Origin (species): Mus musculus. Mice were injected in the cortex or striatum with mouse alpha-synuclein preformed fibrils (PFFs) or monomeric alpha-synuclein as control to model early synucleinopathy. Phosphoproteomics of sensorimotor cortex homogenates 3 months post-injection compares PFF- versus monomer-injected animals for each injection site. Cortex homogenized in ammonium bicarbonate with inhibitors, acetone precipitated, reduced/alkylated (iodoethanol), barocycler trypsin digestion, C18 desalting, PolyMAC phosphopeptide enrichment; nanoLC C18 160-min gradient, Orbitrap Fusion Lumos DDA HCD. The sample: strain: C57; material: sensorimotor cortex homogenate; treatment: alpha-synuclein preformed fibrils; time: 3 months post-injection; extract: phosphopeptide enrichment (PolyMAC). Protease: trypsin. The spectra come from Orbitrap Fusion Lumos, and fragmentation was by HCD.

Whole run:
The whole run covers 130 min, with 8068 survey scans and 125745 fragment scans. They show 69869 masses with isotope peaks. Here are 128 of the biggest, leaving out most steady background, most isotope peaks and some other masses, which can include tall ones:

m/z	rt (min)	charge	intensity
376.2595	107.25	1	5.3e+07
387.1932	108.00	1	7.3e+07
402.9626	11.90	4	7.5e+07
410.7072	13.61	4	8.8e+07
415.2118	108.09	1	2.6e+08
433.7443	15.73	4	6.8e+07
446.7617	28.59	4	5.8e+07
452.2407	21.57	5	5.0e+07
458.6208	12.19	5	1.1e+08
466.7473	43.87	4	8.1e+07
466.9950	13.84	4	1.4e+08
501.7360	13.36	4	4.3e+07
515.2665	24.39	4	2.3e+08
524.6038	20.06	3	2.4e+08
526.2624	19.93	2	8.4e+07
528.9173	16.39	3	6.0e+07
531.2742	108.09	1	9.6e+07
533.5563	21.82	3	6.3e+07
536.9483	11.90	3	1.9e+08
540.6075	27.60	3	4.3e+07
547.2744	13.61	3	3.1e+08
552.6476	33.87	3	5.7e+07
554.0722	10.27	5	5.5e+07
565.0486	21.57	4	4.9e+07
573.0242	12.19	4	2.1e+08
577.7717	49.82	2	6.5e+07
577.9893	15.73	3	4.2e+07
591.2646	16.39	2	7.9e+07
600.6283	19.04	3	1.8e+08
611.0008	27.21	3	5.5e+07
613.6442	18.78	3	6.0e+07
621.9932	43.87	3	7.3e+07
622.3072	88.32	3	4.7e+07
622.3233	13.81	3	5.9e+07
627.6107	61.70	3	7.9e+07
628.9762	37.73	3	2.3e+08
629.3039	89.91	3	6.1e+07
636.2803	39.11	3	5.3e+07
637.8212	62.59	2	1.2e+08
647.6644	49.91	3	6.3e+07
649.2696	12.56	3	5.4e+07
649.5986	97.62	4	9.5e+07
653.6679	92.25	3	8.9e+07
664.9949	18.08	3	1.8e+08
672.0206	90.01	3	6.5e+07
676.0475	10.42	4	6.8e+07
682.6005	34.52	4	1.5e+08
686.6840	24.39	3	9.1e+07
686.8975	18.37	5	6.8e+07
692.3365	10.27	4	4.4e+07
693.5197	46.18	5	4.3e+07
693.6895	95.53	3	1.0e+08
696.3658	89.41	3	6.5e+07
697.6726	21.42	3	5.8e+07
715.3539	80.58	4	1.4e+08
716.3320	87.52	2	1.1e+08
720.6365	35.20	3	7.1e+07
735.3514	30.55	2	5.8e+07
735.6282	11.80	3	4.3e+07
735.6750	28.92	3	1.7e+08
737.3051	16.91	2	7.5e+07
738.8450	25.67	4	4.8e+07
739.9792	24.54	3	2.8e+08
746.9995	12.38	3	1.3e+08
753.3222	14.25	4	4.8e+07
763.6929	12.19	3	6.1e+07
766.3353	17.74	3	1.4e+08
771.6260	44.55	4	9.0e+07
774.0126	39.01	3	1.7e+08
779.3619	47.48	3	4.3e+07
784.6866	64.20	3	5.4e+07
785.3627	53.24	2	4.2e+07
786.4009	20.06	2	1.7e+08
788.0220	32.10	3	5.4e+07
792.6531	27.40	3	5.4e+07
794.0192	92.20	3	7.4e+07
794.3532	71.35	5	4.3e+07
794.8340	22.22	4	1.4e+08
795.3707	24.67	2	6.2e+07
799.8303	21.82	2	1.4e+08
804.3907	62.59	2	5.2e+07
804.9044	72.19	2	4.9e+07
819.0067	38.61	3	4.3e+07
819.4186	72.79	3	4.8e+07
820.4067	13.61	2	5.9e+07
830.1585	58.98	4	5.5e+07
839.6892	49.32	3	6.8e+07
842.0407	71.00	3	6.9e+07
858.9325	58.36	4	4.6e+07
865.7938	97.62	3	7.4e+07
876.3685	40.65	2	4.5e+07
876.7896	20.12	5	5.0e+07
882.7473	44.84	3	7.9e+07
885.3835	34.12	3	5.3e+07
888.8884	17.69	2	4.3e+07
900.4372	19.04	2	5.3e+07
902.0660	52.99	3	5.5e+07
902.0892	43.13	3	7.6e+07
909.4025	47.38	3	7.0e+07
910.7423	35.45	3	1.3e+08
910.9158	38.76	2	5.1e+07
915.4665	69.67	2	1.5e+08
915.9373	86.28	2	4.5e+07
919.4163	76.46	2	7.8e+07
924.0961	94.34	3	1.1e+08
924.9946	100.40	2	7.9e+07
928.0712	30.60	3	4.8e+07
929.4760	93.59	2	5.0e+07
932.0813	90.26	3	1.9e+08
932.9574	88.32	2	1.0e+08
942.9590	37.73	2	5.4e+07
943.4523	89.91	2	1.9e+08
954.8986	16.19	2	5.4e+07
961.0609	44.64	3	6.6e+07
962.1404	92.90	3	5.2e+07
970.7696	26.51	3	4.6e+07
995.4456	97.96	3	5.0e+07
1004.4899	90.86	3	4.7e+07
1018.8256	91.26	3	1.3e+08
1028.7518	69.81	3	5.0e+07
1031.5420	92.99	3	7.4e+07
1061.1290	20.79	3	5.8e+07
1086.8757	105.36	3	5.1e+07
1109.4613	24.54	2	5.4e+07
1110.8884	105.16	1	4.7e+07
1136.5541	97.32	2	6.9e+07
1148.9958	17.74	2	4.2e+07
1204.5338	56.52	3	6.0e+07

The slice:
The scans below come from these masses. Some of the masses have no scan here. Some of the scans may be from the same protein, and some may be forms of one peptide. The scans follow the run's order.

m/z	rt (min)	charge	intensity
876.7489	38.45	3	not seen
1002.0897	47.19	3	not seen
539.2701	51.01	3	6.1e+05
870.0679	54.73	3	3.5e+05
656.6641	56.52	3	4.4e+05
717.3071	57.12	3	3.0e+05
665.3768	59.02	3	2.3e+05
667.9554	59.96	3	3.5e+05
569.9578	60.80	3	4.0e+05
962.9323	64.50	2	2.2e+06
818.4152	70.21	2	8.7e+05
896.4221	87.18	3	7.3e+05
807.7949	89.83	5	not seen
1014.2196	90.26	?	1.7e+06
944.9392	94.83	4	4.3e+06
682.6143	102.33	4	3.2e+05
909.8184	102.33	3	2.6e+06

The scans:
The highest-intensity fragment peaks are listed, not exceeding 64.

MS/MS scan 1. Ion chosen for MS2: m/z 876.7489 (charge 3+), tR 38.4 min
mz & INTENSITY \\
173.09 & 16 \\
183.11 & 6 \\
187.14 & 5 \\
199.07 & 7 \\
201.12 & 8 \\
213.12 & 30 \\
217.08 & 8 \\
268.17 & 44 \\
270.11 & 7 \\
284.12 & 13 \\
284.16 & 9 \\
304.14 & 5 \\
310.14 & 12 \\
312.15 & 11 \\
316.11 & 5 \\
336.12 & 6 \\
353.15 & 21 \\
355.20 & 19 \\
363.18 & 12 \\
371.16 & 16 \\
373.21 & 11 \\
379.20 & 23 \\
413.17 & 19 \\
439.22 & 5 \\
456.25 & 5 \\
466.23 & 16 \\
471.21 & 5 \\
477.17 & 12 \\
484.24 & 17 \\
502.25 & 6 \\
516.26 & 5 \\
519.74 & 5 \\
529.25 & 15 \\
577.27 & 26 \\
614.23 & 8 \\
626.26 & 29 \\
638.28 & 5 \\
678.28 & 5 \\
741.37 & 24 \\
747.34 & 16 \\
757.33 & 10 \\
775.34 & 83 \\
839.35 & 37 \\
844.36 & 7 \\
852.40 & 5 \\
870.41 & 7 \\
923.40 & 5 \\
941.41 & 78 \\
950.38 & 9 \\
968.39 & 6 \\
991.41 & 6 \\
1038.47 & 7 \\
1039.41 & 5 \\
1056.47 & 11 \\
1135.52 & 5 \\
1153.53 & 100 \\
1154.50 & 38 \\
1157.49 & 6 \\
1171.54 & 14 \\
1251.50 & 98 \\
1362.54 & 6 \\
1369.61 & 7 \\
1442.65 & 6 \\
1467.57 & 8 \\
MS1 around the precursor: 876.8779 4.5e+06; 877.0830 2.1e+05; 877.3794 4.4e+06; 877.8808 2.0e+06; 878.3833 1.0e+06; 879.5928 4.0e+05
Ranking: no confident match

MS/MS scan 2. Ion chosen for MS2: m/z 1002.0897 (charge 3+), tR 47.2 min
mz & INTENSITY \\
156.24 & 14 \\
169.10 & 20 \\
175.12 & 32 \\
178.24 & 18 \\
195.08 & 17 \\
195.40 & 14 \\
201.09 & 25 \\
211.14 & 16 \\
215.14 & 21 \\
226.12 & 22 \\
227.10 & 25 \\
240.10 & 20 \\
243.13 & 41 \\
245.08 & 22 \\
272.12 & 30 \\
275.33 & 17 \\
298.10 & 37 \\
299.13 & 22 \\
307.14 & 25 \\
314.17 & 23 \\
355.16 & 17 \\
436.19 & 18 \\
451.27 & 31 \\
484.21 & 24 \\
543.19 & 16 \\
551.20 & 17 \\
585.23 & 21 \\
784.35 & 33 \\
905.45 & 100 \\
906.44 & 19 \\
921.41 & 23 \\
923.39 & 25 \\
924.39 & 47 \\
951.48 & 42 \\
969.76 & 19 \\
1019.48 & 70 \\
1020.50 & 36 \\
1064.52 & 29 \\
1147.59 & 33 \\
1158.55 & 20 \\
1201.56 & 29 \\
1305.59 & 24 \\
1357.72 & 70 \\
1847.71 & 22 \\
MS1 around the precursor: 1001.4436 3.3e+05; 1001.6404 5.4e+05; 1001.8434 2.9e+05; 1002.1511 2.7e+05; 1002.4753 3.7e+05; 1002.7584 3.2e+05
Ranking:
1. HC[+57.0215]SEEKEDEEY[+79.9663]MPIKNPNQDIYR 0.55
2. HC[+57.0215]S[+79.9663]EEKEDEEYMPIKNPNQDIYR 0.35
These differ only in where the modification sits.
From: Peptidyl-prolyl cis-trans isomerase-like 4 (Ppil4, Q9CXG3)
Peaks accounted for, taking the likeliest candidate: y1 = 175.12 | b2 = 298.10 | y3 = 451.27 | y7 = 905.45 | y8 = 1019.48 | y9 = 1147.59 | y11 = 1357.72

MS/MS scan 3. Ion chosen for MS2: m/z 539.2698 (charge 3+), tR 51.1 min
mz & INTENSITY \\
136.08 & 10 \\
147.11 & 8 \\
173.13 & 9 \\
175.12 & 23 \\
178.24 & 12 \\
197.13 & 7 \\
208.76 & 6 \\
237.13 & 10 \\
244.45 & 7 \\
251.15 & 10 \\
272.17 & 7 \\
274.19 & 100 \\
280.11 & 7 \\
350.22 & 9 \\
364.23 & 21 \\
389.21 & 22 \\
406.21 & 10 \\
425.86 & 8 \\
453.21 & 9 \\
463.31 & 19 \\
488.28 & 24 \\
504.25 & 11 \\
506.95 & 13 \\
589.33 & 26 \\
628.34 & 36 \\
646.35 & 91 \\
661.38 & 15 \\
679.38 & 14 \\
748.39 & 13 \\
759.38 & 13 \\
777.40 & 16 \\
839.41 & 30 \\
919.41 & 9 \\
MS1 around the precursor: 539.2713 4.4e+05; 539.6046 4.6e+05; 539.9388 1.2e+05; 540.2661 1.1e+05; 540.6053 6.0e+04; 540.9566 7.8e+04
Ranking:
1. LLHVSEC[+57.0215]MGTVDVR 0.99
From: Sodium/calcium exchanger 2 (Slc8a2, Q8K596)
Peaks accounted for: y1 = 175.12 | internal-HV = 237.13 | internal-LH = 251.15 | y2 = 274.19 | b3 = 364.23 | y3 = 389.21 | internal-HVSE = 453.21 | b4 = 463.31 | y4 = 488.28 | y5 = 589.33 | y6-H2O = 628.34 | y6 = 646.35 | b6 = 679.38 | y7-H2O = 759.38 | y7 = 777.40 | b7 = 839.41 | y8-H2O = 919.41

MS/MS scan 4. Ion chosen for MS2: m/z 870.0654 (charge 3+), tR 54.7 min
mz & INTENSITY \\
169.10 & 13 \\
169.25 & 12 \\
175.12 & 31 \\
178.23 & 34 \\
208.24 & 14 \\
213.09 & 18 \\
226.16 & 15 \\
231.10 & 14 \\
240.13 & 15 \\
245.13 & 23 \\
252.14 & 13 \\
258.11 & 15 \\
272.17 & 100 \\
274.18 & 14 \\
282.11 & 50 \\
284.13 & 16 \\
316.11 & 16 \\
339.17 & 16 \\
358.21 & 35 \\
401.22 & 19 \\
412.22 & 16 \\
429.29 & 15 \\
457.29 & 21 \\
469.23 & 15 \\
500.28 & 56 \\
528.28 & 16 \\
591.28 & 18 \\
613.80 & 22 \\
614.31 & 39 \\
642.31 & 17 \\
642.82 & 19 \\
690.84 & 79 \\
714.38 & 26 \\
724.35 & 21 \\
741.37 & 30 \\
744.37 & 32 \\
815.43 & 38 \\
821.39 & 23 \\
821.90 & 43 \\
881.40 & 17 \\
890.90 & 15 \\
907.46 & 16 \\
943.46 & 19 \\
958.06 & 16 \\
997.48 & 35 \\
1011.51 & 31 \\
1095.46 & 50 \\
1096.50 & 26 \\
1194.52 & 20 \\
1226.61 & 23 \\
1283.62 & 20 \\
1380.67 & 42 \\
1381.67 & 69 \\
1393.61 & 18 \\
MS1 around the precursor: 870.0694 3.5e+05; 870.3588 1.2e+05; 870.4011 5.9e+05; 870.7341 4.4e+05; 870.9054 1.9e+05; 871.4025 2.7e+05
Ranking:
1. S[+79.9663]SSIDGSNVTVTPGPGEQTVDVEPR 0.25
2. SS[+79.9663]SIDGSNVTVTPGPGEQTVDVEPR 0.20
3. SSS[+79.9663]IDGSNVTVTPGPGEQTVDVEPR 0.20
4. SSSIDGS[+79.9663]NVTVTPGPGEQTVDVEPR 0.10
5. anything else 0.25
These differ only in where the modification sits.
From: Transcriptional-regulating factor 1 (Trerf1, Q8BXJ2), if the peptide is right
Peaks accounted for, taking the likeliest candidate: y1 = 175.12 | y2 = 272.17 | internal-PGE = 284.13 | y3 = 401.22 | y4 = 500.28 | y11²⁺ = 613.80 | y12²⁺ = 642.31 | y13²⁺ = 690.84 | y6 = 714.38 | y14²⁺ = 741.37 | y7 = 815.43 | y11 = 1226.61 | y12 = 1283.62 | y13 = 1380.67 | b15-H3PO4 = 1381.67

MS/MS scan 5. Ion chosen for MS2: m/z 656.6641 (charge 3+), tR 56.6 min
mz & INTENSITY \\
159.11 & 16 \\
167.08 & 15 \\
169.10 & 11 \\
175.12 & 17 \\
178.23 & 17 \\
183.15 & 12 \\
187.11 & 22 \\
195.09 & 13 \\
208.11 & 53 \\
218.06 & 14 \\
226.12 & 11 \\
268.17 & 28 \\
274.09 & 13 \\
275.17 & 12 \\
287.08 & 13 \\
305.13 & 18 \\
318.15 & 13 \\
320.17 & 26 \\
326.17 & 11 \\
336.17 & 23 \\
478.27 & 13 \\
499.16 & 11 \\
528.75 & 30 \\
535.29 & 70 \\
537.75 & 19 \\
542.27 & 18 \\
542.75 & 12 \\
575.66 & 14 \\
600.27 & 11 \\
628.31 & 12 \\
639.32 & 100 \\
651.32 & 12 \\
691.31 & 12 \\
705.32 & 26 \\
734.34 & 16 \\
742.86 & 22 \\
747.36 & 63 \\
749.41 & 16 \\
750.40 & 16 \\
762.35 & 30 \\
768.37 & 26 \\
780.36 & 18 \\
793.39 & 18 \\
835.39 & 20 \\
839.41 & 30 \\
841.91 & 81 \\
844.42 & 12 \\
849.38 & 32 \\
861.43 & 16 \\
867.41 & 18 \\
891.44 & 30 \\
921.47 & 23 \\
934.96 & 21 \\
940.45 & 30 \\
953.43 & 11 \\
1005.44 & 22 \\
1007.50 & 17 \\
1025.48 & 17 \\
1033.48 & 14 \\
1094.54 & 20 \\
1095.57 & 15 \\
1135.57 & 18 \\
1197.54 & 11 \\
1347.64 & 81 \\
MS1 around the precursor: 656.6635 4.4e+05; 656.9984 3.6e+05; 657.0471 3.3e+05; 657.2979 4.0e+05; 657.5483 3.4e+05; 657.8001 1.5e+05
Ranking:
1. VSVPTHPDDVGDASLTMVK 0.99
From: Versican core protein (Vcan, Q62059)
Peaks accounted for: a2 = 159.11 | b2-H2O = 169.10 | b2 = 187.11 | b3-H2O = 268.17 | internal-PTH-H2O = 318.15 | internal-PTH = 336.17 | y4 = 478.27 | y14-NH3²⁺ = 734.34 | y14²⁺ = 742.86 | y7 = 749.41 | y15²⁺ = 793.39 | y16²⁺ = 841.91 | y17²⁺ = 891.44 | y9 = 921.47 | y18²⁺ = 934.96 | y11 = 1135.57 | y13 = 1347.64

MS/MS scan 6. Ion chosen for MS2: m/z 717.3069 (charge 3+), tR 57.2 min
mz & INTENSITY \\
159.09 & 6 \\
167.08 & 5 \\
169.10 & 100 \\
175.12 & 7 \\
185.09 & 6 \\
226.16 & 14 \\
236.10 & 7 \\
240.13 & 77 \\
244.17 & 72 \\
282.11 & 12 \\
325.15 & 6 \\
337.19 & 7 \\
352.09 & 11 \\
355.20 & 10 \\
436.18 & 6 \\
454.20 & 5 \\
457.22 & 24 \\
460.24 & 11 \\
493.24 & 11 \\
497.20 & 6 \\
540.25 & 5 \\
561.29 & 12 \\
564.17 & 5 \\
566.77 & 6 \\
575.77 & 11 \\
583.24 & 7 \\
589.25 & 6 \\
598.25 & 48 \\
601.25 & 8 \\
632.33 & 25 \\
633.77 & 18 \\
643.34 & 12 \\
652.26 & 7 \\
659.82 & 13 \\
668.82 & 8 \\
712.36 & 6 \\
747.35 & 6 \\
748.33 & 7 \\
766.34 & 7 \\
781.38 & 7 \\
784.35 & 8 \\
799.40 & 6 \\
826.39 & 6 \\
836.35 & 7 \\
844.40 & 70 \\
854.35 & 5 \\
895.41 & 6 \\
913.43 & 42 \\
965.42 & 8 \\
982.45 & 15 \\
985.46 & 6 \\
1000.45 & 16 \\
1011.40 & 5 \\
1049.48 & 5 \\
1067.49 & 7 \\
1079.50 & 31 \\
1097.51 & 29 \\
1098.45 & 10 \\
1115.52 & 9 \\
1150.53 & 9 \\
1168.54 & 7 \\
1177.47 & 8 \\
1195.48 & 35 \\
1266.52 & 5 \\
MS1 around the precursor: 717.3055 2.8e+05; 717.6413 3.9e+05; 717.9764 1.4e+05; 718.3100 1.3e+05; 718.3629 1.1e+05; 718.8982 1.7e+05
Ranking:
1. ETEHISSPWGESS[+79.9663]PEELR 0.75
2. ETEHISSPWGES[+79.9663]SPEELR 0.10
These differ only in where the modification sits.
From: GATOR2 complex protein WDR59 (Wdr59, Q8C0M0)
Peaks accounted for, taking the likeliest candidate: W immonium = 159.09 | y1 = 175.12 | b4 = 497.20 | y5 = 643.34 | y6-H3PO4 = 712.36 | b7-H2O = 766.34 | b7 = 784.35 | y7-H3PO4 = 799.40 | y9-H3PO4 = 985.46 | b9 = 1067.49

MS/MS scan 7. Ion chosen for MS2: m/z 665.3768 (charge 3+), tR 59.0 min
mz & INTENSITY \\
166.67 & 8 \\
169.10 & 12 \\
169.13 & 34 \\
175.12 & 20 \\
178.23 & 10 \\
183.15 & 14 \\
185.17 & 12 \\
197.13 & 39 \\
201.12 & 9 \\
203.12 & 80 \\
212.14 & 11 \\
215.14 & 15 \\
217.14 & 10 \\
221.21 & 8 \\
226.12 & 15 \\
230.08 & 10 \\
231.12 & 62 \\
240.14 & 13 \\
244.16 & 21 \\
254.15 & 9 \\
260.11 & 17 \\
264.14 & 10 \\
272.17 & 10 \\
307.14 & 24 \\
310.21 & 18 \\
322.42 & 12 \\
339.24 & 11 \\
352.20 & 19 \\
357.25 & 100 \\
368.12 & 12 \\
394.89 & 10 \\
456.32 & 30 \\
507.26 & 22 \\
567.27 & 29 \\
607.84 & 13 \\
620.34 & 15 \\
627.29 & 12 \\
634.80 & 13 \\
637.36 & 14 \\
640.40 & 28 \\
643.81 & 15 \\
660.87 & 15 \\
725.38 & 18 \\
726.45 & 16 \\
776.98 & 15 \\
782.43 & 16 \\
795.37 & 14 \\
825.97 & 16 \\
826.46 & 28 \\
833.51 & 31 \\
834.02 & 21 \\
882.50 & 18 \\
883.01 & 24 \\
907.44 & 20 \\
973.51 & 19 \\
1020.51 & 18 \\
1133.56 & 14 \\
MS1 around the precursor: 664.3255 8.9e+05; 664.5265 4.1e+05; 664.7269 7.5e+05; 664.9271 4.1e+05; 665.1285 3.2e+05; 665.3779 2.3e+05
Ranking:
1. VMLTTAGGTKGT[+79.9663]VIKVPLK 0.45
2. VMLTTAGGT[+79.9663]KGTVIKVPLK 0.40
3. anything else 0.15
These differ only in where the modification sits.
From: Unconventional myosin-VI (Myo6, Q64331)
Peaks accounted for, taking the likeliest candidate: a2 = 203.12 | b2 = 231.12 | internal-VPL = 310.21 | y3-H2O = 339.24 | y3 = 357.25 | y4 = 456.32 | y13-H3PO4²⁺ = 640.40 | y15-H3PO4²⁺ = 726.45 | y16-H3PO4²⁺ = 776.98 | y16²⁺ = 825.97 | y17-H3PO4²⁺ = 833.51 | y17²⁺ = 882.50

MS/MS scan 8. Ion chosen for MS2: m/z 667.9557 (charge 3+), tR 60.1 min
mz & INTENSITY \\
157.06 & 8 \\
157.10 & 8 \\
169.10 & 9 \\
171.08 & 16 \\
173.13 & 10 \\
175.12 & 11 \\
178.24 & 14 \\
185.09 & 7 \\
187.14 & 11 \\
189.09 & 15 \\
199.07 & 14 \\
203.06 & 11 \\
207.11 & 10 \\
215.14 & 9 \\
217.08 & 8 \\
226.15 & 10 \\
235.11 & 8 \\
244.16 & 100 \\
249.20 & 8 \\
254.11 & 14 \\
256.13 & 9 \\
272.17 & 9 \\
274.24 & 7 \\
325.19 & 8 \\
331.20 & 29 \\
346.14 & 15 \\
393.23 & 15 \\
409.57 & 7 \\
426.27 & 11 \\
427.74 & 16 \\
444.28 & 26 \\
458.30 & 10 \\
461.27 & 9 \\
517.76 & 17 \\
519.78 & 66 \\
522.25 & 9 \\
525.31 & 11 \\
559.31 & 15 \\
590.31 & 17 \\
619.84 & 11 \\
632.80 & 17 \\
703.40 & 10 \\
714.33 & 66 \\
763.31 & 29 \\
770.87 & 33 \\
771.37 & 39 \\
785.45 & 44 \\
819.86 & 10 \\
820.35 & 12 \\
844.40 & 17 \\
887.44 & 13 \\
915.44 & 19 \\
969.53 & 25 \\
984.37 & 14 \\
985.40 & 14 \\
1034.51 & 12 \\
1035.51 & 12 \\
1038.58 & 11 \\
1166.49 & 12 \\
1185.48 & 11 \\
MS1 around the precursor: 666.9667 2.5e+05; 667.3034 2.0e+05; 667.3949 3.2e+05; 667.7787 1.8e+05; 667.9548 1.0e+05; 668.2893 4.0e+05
Ranking:
1. ESFLYRSDS[+79.9663]DYDLSPK 0.55
2. ESFLYRS[+79.9663]DSDYDLSPK 0.45
These differ only in where the modification sits.
From: Phosphodiesterase (Pde4d, E9PVU7)
Peaks accounted for, taking the likeliest candidate: y3-H2O²⁺ = 157.10 | a2 = 189.09 | b2-H2O = 199.07 | b2 = 217.08 | y2-H2O = 226.15 | y2 = 244.16 | y3 = 331.20 | b3-H2O = 346.14 | y4-H2O = 426.27 | y4 = 444.28 | y5 = 559.31 | y11-H3PO4²⁺ = 632.80 | y12-H3PO4²⁺ = 714.33 | y12²⁺ = 763.31 | y13-H3PO4²⁺ = 770.87 | y13-H3PO4²⁺ M+1 = 771.37 | y13²⁺ = 819.86 | y14-H3PO4²⁺ = 844.40

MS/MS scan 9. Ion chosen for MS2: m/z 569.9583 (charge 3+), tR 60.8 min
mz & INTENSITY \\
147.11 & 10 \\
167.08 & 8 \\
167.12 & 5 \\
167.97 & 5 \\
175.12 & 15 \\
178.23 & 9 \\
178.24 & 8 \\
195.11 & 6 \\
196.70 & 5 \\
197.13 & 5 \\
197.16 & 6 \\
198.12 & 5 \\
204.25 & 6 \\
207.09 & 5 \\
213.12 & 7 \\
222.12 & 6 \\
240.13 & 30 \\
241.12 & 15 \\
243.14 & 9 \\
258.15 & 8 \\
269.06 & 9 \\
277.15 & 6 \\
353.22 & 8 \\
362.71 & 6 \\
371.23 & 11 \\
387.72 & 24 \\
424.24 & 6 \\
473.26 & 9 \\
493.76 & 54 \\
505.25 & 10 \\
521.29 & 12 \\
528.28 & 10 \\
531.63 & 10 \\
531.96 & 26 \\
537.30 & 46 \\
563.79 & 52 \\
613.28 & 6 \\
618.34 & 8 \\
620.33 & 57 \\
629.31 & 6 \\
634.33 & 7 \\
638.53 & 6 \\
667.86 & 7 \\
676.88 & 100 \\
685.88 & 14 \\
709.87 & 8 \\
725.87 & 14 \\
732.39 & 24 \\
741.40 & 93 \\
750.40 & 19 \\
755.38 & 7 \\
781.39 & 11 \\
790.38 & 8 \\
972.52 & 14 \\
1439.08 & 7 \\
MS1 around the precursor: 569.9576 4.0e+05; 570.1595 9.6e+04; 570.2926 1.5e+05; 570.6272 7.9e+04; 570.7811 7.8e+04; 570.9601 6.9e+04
Ranking:
1. KEILAS[+79.9663]PDRLWGSR 0.99
From: 182 kDa tankyrase-1-binding protein (Tnks1bp1, P58871)
Peaks accounted for: y1 = 175.12 | b2-H2O = 240.13 | b2-NH3 = 241.12 | internal-EI = 243.14 | b2 = 258.15 | b3-H2O = 353.22 | b3 = 371.23 | y6²⁺ = 387.72 | y8²⁺ = 493.76 | y4 = 505.25 | y9-H3PO4²⁺ = 528.28 | precursor-H3PO4³⁺ = 537.30 | y10-H3PO4²⁺ = 563.79 | y5 = 618.34 | y11-H3PO4²⁺ = 620.33 | y12-H3PO4²⁺ = 676.88 | y12²⁺ = 725.87 | y13-H3PO4²⁺ = 741.40 | y13-H2O²⁺ = 781.39 | y13²⁺ = 790.38

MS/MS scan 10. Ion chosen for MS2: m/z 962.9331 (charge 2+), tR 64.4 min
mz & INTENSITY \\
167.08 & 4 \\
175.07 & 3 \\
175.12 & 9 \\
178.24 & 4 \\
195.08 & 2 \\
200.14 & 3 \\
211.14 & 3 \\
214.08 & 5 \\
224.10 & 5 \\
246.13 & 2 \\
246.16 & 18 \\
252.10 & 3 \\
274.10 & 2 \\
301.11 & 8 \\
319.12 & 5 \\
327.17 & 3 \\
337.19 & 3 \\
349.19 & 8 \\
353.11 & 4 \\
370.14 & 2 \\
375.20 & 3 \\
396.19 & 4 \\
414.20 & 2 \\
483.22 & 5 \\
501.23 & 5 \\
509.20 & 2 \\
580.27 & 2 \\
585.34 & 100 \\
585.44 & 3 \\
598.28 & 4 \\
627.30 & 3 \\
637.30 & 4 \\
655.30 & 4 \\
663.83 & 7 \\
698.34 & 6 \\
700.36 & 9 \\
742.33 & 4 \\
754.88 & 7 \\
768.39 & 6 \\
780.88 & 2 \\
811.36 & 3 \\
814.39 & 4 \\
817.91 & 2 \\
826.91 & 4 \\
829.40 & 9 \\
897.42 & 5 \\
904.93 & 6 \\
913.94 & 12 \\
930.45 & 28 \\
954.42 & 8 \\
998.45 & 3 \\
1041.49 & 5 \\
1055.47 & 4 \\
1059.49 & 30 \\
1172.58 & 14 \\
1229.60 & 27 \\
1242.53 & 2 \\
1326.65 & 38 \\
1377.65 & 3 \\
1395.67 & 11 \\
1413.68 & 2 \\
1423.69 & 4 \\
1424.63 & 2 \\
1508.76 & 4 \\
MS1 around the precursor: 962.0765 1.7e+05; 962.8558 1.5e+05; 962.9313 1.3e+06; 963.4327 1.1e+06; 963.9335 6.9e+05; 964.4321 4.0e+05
Ranking:
1. SSGSLS[+79.9663]PGLETEDPLEAR 0.99
From: 182 kDa tankyrase-1-binding protein (Tnks1bp1, P58871)
Peaks accounted for: b2 = 175.07 | y1 = 175.12 | internal-PL = 211.14 | b3-H2O = 214.08 | y2 = 246.16 | b4-H2O = 301.11 | b4 = 319.12 | y3 = 375.20 | b5-H2O = 414.20 | b6-H3PO4 = 501.23 | y5 = 585.34 | b7-H3PO4 = 598.28 | internal-PGLETE = 627.30 | b8-H3PO4 = 655.30 | y12²⁺ = 663.83 | y13-H3PO4²⁺ = 698.34 | y6 = 700.36 | y14-H3PO4²⁺ = 754.88 | b9-H3PO4 = 768.39 | y16-H3PO4²⁺ = 826.91 | y7 = 829.40 | precursor-H3PO4²⁺ = 913.94 | y8 = 930.45 | precursor-NH3²⁺ = 954.42 | y9-H2O = 1041.49 | y9 = 1059.49 | y10 = 1172.58 | y11 = 1229.60 | y12 = 1326.65 | y13-H3PO4 = 1395.67 | y14-H3PO4 = 1508.76

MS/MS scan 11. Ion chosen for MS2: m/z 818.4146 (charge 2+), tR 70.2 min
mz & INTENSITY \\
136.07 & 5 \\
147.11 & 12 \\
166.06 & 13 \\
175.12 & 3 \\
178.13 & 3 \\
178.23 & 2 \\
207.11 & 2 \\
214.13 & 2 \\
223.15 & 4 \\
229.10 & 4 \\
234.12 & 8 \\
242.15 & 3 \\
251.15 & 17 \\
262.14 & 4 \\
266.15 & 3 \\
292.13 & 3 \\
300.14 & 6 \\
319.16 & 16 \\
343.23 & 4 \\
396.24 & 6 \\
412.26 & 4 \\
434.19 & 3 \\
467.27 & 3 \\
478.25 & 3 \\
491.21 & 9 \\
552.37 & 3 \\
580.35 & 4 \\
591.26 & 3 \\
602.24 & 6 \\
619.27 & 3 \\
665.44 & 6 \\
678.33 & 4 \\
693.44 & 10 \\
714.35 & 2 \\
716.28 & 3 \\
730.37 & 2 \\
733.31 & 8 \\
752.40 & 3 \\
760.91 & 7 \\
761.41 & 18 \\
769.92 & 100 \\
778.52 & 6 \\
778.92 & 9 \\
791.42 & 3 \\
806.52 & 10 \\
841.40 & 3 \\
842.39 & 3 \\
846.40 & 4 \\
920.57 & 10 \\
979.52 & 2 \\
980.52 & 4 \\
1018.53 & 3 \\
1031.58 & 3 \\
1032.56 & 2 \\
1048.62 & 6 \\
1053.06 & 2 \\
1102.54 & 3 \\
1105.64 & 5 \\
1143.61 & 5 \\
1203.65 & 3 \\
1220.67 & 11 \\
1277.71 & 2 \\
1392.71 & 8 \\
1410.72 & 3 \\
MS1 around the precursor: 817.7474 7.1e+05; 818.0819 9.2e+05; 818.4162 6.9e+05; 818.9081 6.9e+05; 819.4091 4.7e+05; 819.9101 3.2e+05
Ranking:
1. RGIS[+79.9663]ALLLNQGNGDK 0.99
From: Sodium/calcium exchanger 2 (Slc8a2, Q8K596)
Peaks accounted for: y1 = 147.11 | b2 = 214.13 | y2 = 262.14 | y3 = 319.16 | b4-H3PO4 = 396.24 | b5-H3PO4 = 467.27 | b6-H3PO4 = 580.35 | b6 = 678.33 | b7-H3PO4 = 693.44 | b7 = 791.42 | b8-H3PO4 = 806.52 | b9-H3PO4 = 920.57 | b9 = 1018.53 | b10-H3PO4 = 1048.62 | b11-H3PO4 = 1105.64

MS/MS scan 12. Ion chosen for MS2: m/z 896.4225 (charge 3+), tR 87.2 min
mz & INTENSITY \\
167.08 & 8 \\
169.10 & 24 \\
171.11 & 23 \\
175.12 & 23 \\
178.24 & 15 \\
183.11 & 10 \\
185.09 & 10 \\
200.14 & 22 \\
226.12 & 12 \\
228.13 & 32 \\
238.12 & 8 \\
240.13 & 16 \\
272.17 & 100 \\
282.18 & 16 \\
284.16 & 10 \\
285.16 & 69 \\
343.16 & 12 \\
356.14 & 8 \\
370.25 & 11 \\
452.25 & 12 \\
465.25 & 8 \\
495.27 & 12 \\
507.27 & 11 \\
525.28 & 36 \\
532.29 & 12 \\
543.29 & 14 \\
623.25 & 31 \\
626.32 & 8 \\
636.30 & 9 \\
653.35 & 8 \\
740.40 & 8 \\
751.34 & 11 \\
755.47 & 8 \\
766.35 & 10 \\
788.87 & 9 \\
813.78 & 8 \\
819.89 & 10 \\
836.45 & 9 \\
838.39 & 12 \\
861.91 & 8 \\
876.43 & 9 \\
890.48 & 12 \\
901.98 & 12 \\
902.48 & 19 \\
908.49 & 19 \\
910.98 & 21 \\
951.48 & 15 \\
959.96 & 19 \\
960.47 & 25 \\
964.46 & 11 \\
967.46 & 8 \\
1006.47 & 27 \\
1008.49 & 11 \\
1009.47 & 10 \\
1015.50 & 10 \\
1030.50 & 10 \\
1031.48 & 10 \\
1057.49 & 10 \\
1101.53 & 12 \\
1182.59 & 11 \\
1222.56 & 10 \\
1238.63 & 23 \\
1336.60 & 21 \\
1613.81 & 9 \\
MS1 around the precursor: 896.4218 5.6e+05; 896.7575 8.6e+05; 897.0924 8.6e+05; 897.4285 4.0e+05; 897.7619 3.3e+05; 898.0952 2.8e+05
Ranking:
1. GLNLDGTPALSTLGGFS[+79.9663]PASKPSS[+79.9663]PR 0.80
2. GLNLDGTPALSTLGGFS[+79.9663]PASKPS[+79.9663]SPR 0.10
These differ only in where the modification sits.
From: Cyclin-L1 (Ccnl1, Q52KE7)
Peaks accounted for, taking the likeliest candidate: b2 = 171.11 | y1 = 175.12 | internal-LGG = 228.13 | y2 = 272.17 | internal-PAL = 282.18 | b3 = 285.16 | internal-NLD = 343.16 | y5-H3PO4 = 525.28 | y5 = 623.25 | y7-H3PO4 = 740.40 | y6 = 751.34 | y7 = 838.39 | y9-H3PO4 = 908.49 | y19-H3PO4²⁺ = 959.96 | y9 = 1006.47 | y11-H3PO4 = 1222.56 | y13-H3PO4 = 1336.60

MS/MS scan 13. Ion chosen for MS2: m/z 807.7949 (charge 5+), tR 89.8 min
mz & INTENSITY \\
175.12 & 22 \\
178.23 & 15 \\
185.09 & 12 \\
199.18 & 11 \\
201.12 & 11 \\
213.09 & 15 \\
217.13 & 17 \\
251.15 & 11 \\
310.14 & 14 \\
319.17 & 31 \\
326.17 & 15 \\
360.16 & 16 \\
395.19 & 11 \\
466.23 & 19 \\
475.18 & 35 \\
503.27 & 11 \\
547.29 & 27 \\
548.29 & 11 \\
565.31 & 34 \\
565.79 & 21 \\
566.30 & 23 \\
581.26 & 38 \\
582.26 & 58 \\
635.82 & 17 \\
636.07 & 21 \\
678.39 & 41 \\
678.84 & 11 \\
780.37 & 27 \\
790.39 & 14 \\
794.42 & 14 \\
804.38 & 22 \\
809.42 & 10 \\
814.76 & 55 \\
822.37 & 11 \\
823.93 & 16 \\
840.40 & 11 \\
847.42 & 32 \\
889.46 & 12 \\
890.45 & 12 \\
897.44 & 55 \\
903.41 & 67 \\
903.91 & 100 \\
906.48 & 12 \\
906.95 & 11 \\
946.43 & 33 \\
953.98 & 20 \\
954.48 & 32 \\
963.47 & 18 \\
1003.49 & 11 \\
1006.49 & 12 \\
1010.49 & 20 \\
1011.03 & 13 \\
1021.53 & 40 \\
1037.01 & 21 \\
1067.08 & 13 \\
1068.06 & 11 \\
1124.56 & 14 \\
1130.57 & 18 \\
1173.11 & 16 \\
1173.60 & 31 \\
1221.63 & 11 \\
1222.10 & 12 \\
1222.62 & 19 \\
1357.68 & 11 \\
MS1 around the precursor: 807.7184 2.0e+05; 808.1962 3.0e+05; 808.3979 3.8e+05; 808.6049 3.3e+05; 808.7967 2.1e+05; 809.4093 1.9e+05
Ranking:
1. INHTVILDDPFDDPPDLLIPDRS[+79.9663]PEPTKEQLDSGR 0.90
From: Peptidyl-prolyl cis-trans isomerase-like 4 (Ppil4, Q9CXG3)
Peaks accounted for: y1 = 175.12 | internal-DPP = 310.14 | y3 = 319.17 | internal-PDL = 326.17 | internal-DPF = 360.16 | b4 = 466.23 | internal-DDPF = 475.18 | b5-H2O = 547.29 | b5-NH3 = 548.29 | b5 = 565.31 | y10²⁺ = 565.79 | y10²⁺ M+1 = 566.30 | b6 = 678.39 | y12²⁺ = 678.84 | y7 = 804.38 | y14²⁺ = 840.40 | y22³⁺ = 847.42 | y16-H3PO4²⁺ = 897.44 | y16²⁺ = 946.43 | y17-H3PO4²⁺ = 953.98 | y17-H3PO4²⁺ M+1 = 954.48 | b9 = 1021.53 | y19-H3PO4²⁺ = 1067.08 | y10 = 1130.57 | y21-H3PO4²⁺ = 1173.11 | y21-H3PO4²⁺ M+1 = 1173.60 | y22-H3PO4²⁺ = 1221.63 | y21²⁺ = 1222.10

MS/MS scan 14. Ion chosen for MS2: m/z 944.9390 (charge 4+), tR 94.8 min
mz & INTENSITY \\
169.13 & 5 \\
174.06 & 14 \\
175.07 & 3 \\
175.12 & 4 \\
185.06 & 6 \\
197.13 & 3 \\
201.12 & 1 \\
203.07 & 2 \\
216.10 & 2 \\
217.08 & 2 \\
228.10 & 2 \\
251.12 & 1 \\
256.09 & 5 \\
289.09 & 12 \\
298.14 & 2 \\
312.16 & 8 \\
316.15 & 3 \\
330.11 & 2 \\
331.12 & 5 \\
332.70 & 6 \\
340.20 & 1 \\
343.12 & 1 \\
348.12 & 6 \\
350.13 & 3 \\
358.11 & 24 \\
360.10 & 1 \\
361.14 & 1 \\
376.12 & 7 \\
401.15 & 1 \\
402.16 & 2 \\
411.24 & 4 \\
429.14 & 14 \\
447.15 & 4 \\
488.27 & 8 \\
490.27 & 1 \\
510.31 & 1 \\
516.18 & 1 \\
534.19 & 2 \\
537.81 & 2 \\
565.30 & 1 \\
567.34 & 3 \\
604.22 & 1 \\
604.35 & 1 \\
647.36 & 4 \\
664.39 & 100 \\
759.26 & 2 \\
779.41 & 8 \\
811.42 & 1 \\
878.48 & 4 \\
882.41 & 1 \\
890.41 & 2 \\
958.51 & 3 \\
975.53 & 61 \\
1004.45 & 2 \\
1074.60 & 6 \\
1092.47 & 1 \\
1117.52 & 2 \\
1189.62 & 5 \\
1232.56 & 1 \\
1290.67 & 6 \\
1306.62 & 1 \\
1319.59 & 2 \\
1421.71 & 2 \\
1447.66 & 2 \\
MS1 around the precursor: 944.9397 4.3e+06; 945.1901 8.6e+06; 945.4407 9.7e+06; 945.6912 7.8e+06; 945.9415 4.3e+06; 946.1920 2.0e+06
Ranking:
1. [+42.0106]-MDSASQDINLNS[+79.9663]PNKGVLSDFMTDVPVDPGVVHR 0.75
2. [+42.0106]-MDSASQDINLNSPNKGVLS[+79.9663]DFMTDVPVDPGVVHR 0.25
These differ only in where the modification sits.
From: Tumor protein D54 (Tpd52l2, Q9CYZ2)
Peaks accounted for, taking the likeliest candidate: internal-VP-CO = 169.13 | b1 = 174.06 | internal-DS-CO = 175.07 | y1 = 175.12 | internal-DS-H2O = 185.06 | internal-VP = 197.13 | internal-LS = 201.12 | internal-DS = 203.07 | internal-SQ = 216.10 | internal-TD = 217.08 | b2 = 289.09 | internal-LSD-H2O = 298.14 | internal-DVP = 312.16 | internal-LSD = 316.15 | internal-SQD = 331.12 | y6²⁺ = 332.70 | internal-PNK = 340.20 | a3 = 348.12 | internal-SDF = 350.13 | b3-H2O = 358.11 | internal-DSAS = 361.14 | b3 = 376.12 | internal-ASQD = 402.16 | y3 = 411.24 | b4-H2O = 429.14 | b4 = 447.15 | y9²⁺ = 488.27 | internal-PGVVH = 490.27 | y4 = 510.31 | b5-H2O = 516.18 | b5 = 534.19 | y10²⁺ = 537.81 | y5 = 567.34 | y6-NH3 = 647.36 | y6 = 664.39 | b7-H2O = 759.26 | y7 = 779.41 | y8 = 878.48 | y9-NH3 = 958.51 | y9 = 975.53 | y10 = 1074.60 | y11 = 1189.62 | y12 = 1290.67 | y13 = 1421.71

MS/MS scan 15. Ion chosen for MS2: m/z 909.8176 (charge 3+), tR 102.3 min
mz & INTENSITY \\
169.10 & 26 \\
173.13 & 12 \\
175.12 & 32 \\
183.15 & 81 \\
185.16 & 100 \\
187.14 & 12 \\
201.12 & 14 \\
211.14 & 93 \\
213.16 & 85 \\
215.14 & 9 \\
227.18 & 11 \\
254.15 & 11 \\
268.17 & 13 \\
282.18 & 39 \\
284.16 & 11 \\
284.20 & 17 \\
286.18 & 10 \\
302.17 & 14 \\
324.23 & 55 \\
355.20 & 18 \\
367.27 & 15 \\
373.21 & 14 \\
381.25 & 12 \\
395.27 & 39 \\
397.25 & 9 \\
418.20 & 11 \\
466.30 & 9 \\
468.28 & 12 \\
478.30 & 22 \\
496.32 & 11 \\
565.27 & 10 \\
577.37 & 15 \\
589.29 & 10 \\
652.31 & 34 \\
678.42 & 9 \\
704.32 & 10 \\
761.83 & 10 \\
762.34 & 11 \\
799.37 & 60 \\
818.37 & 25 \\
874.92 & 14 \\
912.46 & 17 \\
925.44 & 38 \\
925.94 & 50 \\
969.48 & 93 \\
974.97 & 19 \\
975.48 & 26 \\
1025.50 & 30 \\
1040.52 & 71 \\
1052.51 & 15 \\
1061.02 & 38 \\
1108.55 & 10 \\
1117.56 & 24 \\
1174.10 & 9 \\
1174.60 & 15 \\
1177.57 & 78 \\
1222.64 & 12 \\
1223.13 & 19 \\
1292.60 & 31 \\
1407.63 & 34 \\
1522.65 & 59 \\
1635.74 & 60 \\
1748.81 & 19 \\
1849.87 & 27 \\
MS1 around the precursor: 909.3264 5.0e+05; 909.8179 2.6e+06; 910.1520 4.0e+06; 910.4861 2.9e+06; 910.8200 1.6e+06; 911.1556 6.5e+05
Ranking:
1. LVAPLLATVTILDDDHAGIFSFQDR 0.99
From: Sodium/calcium exchanger 2 (Slc8a2, Q8K596)
Peaks accounted for: internal-AP = 169.10 | internal-TV-CO = 173.13 | y1 = 175.12 | internal-PL-CO = 183.15 | a2 = 185.16 | internal-TI-CO = 187.14 | internal-TV = 201.12 | internal-PL = 211.14 | b2 = 213.16 | internal-TI = 215.14 | internal-LL = 227.18 | internal-VAP = 268.17 | internal-APL = 282.18 | internal-TVT-H2O = 284.16 | b3 = 284.20 | internal-LAT = 286.18 | internal-TVT = 302.17 | internal-PLL = 324.23 | internal-ATVT = 373.21 | b4 = 381.25 | internal-APLL = 395.27 | y3 = 418.20 | internal-PLLAT = 496.32 | y4 = 565.27 | y10²⁺ = 589.29 | y5 = 652.31 | y12²⁺ = 704.32 | y13²⁺ = 761.83 | y13²⁺ M+1 = 762.34 | y6 = 799.37 | y14²⁺ = 818.37 | y15²⁺ = 874.92 | y7 = 912.46 | y16²⁺ = 925.44 | y16²⁺ M+1 = 925.94 | y8 = 969.48 | y17²⁺ = 974.97 | y17²⁺ M+1 = 975.48 | y18²⁺ = 1025.50 | y9 = 1040.52 | y19-NH3²⁺ = 1052.51 | y19²⁺ = 1061.02 | y20-H2O²⁺ = 1108.55 | y20²⁺ = 1117.56 | y21²⁺ = 1174.10 | y21²⁺ M+1 = 1174.60 | y10 = 1177.57 | y22²⁺ = 1222.64 | y11 = 1292.60 | y12 = 1407.63 | y13 = 1522.65 | y14 = 1635.74 | y15 = 1748.81 | y16 = 1849.87

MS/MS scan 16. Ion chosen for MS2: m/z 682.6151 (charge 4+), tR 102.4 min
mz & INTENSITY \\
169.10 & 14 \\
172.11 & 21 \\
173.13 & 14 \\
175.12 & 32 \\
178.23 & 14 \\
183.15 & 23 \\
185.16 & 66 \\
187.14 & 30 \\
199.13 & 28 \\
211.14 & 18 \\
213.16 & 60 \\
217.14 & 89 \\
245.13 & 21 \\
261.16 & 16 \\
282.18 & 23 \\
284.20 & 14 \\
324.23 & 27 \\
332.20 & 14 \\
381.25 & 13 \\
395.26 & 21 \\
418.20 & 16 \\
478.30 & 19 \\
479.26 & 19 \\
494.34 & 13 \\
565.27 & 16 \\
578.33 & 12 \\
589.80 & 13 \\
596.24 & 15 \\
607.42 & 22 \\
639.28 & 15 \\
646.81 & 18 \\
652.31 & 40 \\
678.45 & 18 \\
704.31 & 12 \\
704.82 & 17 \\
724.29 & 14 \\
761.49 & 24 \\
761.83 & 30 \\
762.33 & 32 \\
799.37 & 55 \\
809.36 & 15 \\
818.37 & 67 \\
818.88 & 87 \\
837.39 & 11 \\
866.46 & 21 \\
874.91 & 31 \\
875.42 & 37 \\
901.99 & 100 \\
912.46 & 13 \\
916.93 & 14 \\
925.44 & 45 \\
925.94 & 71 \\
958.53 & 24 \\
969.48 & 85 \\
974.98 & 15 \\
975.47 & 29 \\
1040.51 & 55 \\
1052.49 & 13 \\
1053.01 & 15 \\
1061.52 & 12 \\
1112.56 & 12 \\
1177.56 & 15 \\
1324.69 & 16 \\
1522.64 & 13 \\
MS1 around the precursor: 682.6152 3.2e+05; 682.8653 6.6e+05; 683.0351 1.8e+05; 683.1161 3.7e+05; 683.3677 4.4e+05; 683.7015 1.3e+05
Same neutral mass as scan 15, at another charge and at about the same time. The peaks in common include scan 15's y10, y12²⁺, y13, y13²⁺, y14²⁺, y15²⁺, y16²⁺ and y17²⁺.
Ranking:
1. LVAPLLATVTILDDDHAGIFSFQDR 0.99
From: Sodium/calcium exchanger 2 (Slc8a2, Q8K596)
Peaks accounted for: internal-AP = 169.10 | y1 = 175.12 | internal-PL-CO = 183.15 | a2 = 185.16 | internal-PL = 211.14 | b2 = 213.16 | internal-APL = 282.18 | b3 = 284.20 | internal-PLL = 324.23 | b4 = 381.25 | internal-APLL = 395.26 | y3 = 418.20 | b5 = 494.34 | y4 = 565.27 | b6 = 607.42 | y11²⁺ = 646.81 | y5 = 652.31 | b7 = 678.45 | y12²⁺ = 704.31 | y12²⁺ M+1 = 704.82 | b8-H2O = 761.49 | y13²⁺ = 761.83 | y13²⁺ M+1 = 762.33 | y6 = 799.37 | y14-H2O²⁺ = 809.36 | y14²⁺ = 818.37 | y14²⁺ M+1 = 818.88 | y15²⁺ = 874.91 | y15²⁺ M+1 = 875.42 | y7 = 912.46 | y16-NH3²⁺ = 916.93 | y16²⁺ = 925.44 | y16²⁺ M+1 = 925.94 | y8 = 969.48 | y17²⁺ = 974.98 | y9 = 1040.51 | y19-NH3²⁺ = 1052.49 | y10 = 1177.56 | y13 = 1522.64

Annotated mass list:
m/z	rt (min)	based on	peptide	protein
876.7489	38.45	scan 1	not assigned	-
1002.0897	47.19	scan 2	HC[+57.0215]SEEKEDEEY[+79.9663]MPIKNPNQDIYR (site uncertain)	Ppil4
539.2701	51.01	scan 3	LLHVSEC[+57.0215]MGTVDVR	Slc8a2
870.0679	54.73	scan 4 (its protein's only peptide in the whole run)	S[+79.9663]SSIDGSNVTVTPGPGEQTVDVEPR (only a guess)	Trerf1, if the peptide is right (rests on one peptide)
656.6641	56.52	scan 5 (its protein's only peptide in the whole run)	VSVPTHPDDVGDASLTMVK	Vcan (rests on one peptide)
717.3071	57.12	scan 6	ETEHISSPWGESS[+79.9663]PEELR (site uncertain)	Wdr59
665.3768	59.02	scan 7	VMLTTAGGTKGT[+79.9663]VIKVPLK (site uncertain)	Myo6
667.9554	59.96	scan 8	ESFLYRSDS[+79.9663]DYDLSPK (site uncertain)	Pde4d
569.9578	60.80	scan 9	KEILAS[+79.9663]PDRLWGSR	Tnks1bp1
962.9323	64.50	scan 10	SSGSLS[+79.9663]PGLETEDPLEAR	Tnks1bp1
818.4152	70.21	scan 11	RGIS[+79.9663]ALLLNQGNGDK	Slc8a2
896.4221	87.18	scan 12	GLNLDGTPALSTLGGFS[+79.9663]PASKPSS[+79.9663]PR (site uncertain)	Ccnl1
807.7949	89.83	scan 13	INHTVILDDPFDDPPDLLIPDRS[+79.9663]PEPTKEQLDSGR	Ppil4
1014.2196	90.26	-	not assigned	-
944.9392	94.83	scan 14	[+42.0106]-MDSASQDINLNS[+79.9663]PNKGVLSDFMTDVPVDPGVVHR (site uncertain)	Tpd52l2
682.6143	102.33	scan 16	LVAPLLATVTILDDDHAGIFSFQDR	Slc8a2
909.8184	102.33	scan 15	LVAPLLATVTILDDDHAGIFSFQDR	Slc8a2

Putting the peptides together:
- Scans 2 and 13: 2 peptides of Peptidyl-prolyl cis-trans isomerase-like 4 (Ppil4, Q9CXG3). These scans cover residues 156-190 and 391-413 of its 492 residues.
- Scans 3, 11, 15 and 16: 3 peptides of Sodium/calcium exchanger 2 (Slc8a2, Q8K596). These scans cover residues 506-544 and 619-633 of its 921 residues.
- Scans 9 and 10: 2 peptides of 182 kDa tankyrase-1-binding protein (Tnks1bp1, P58871). These scans cover residues 173-186 and 1370-1387 of its 1720 residues.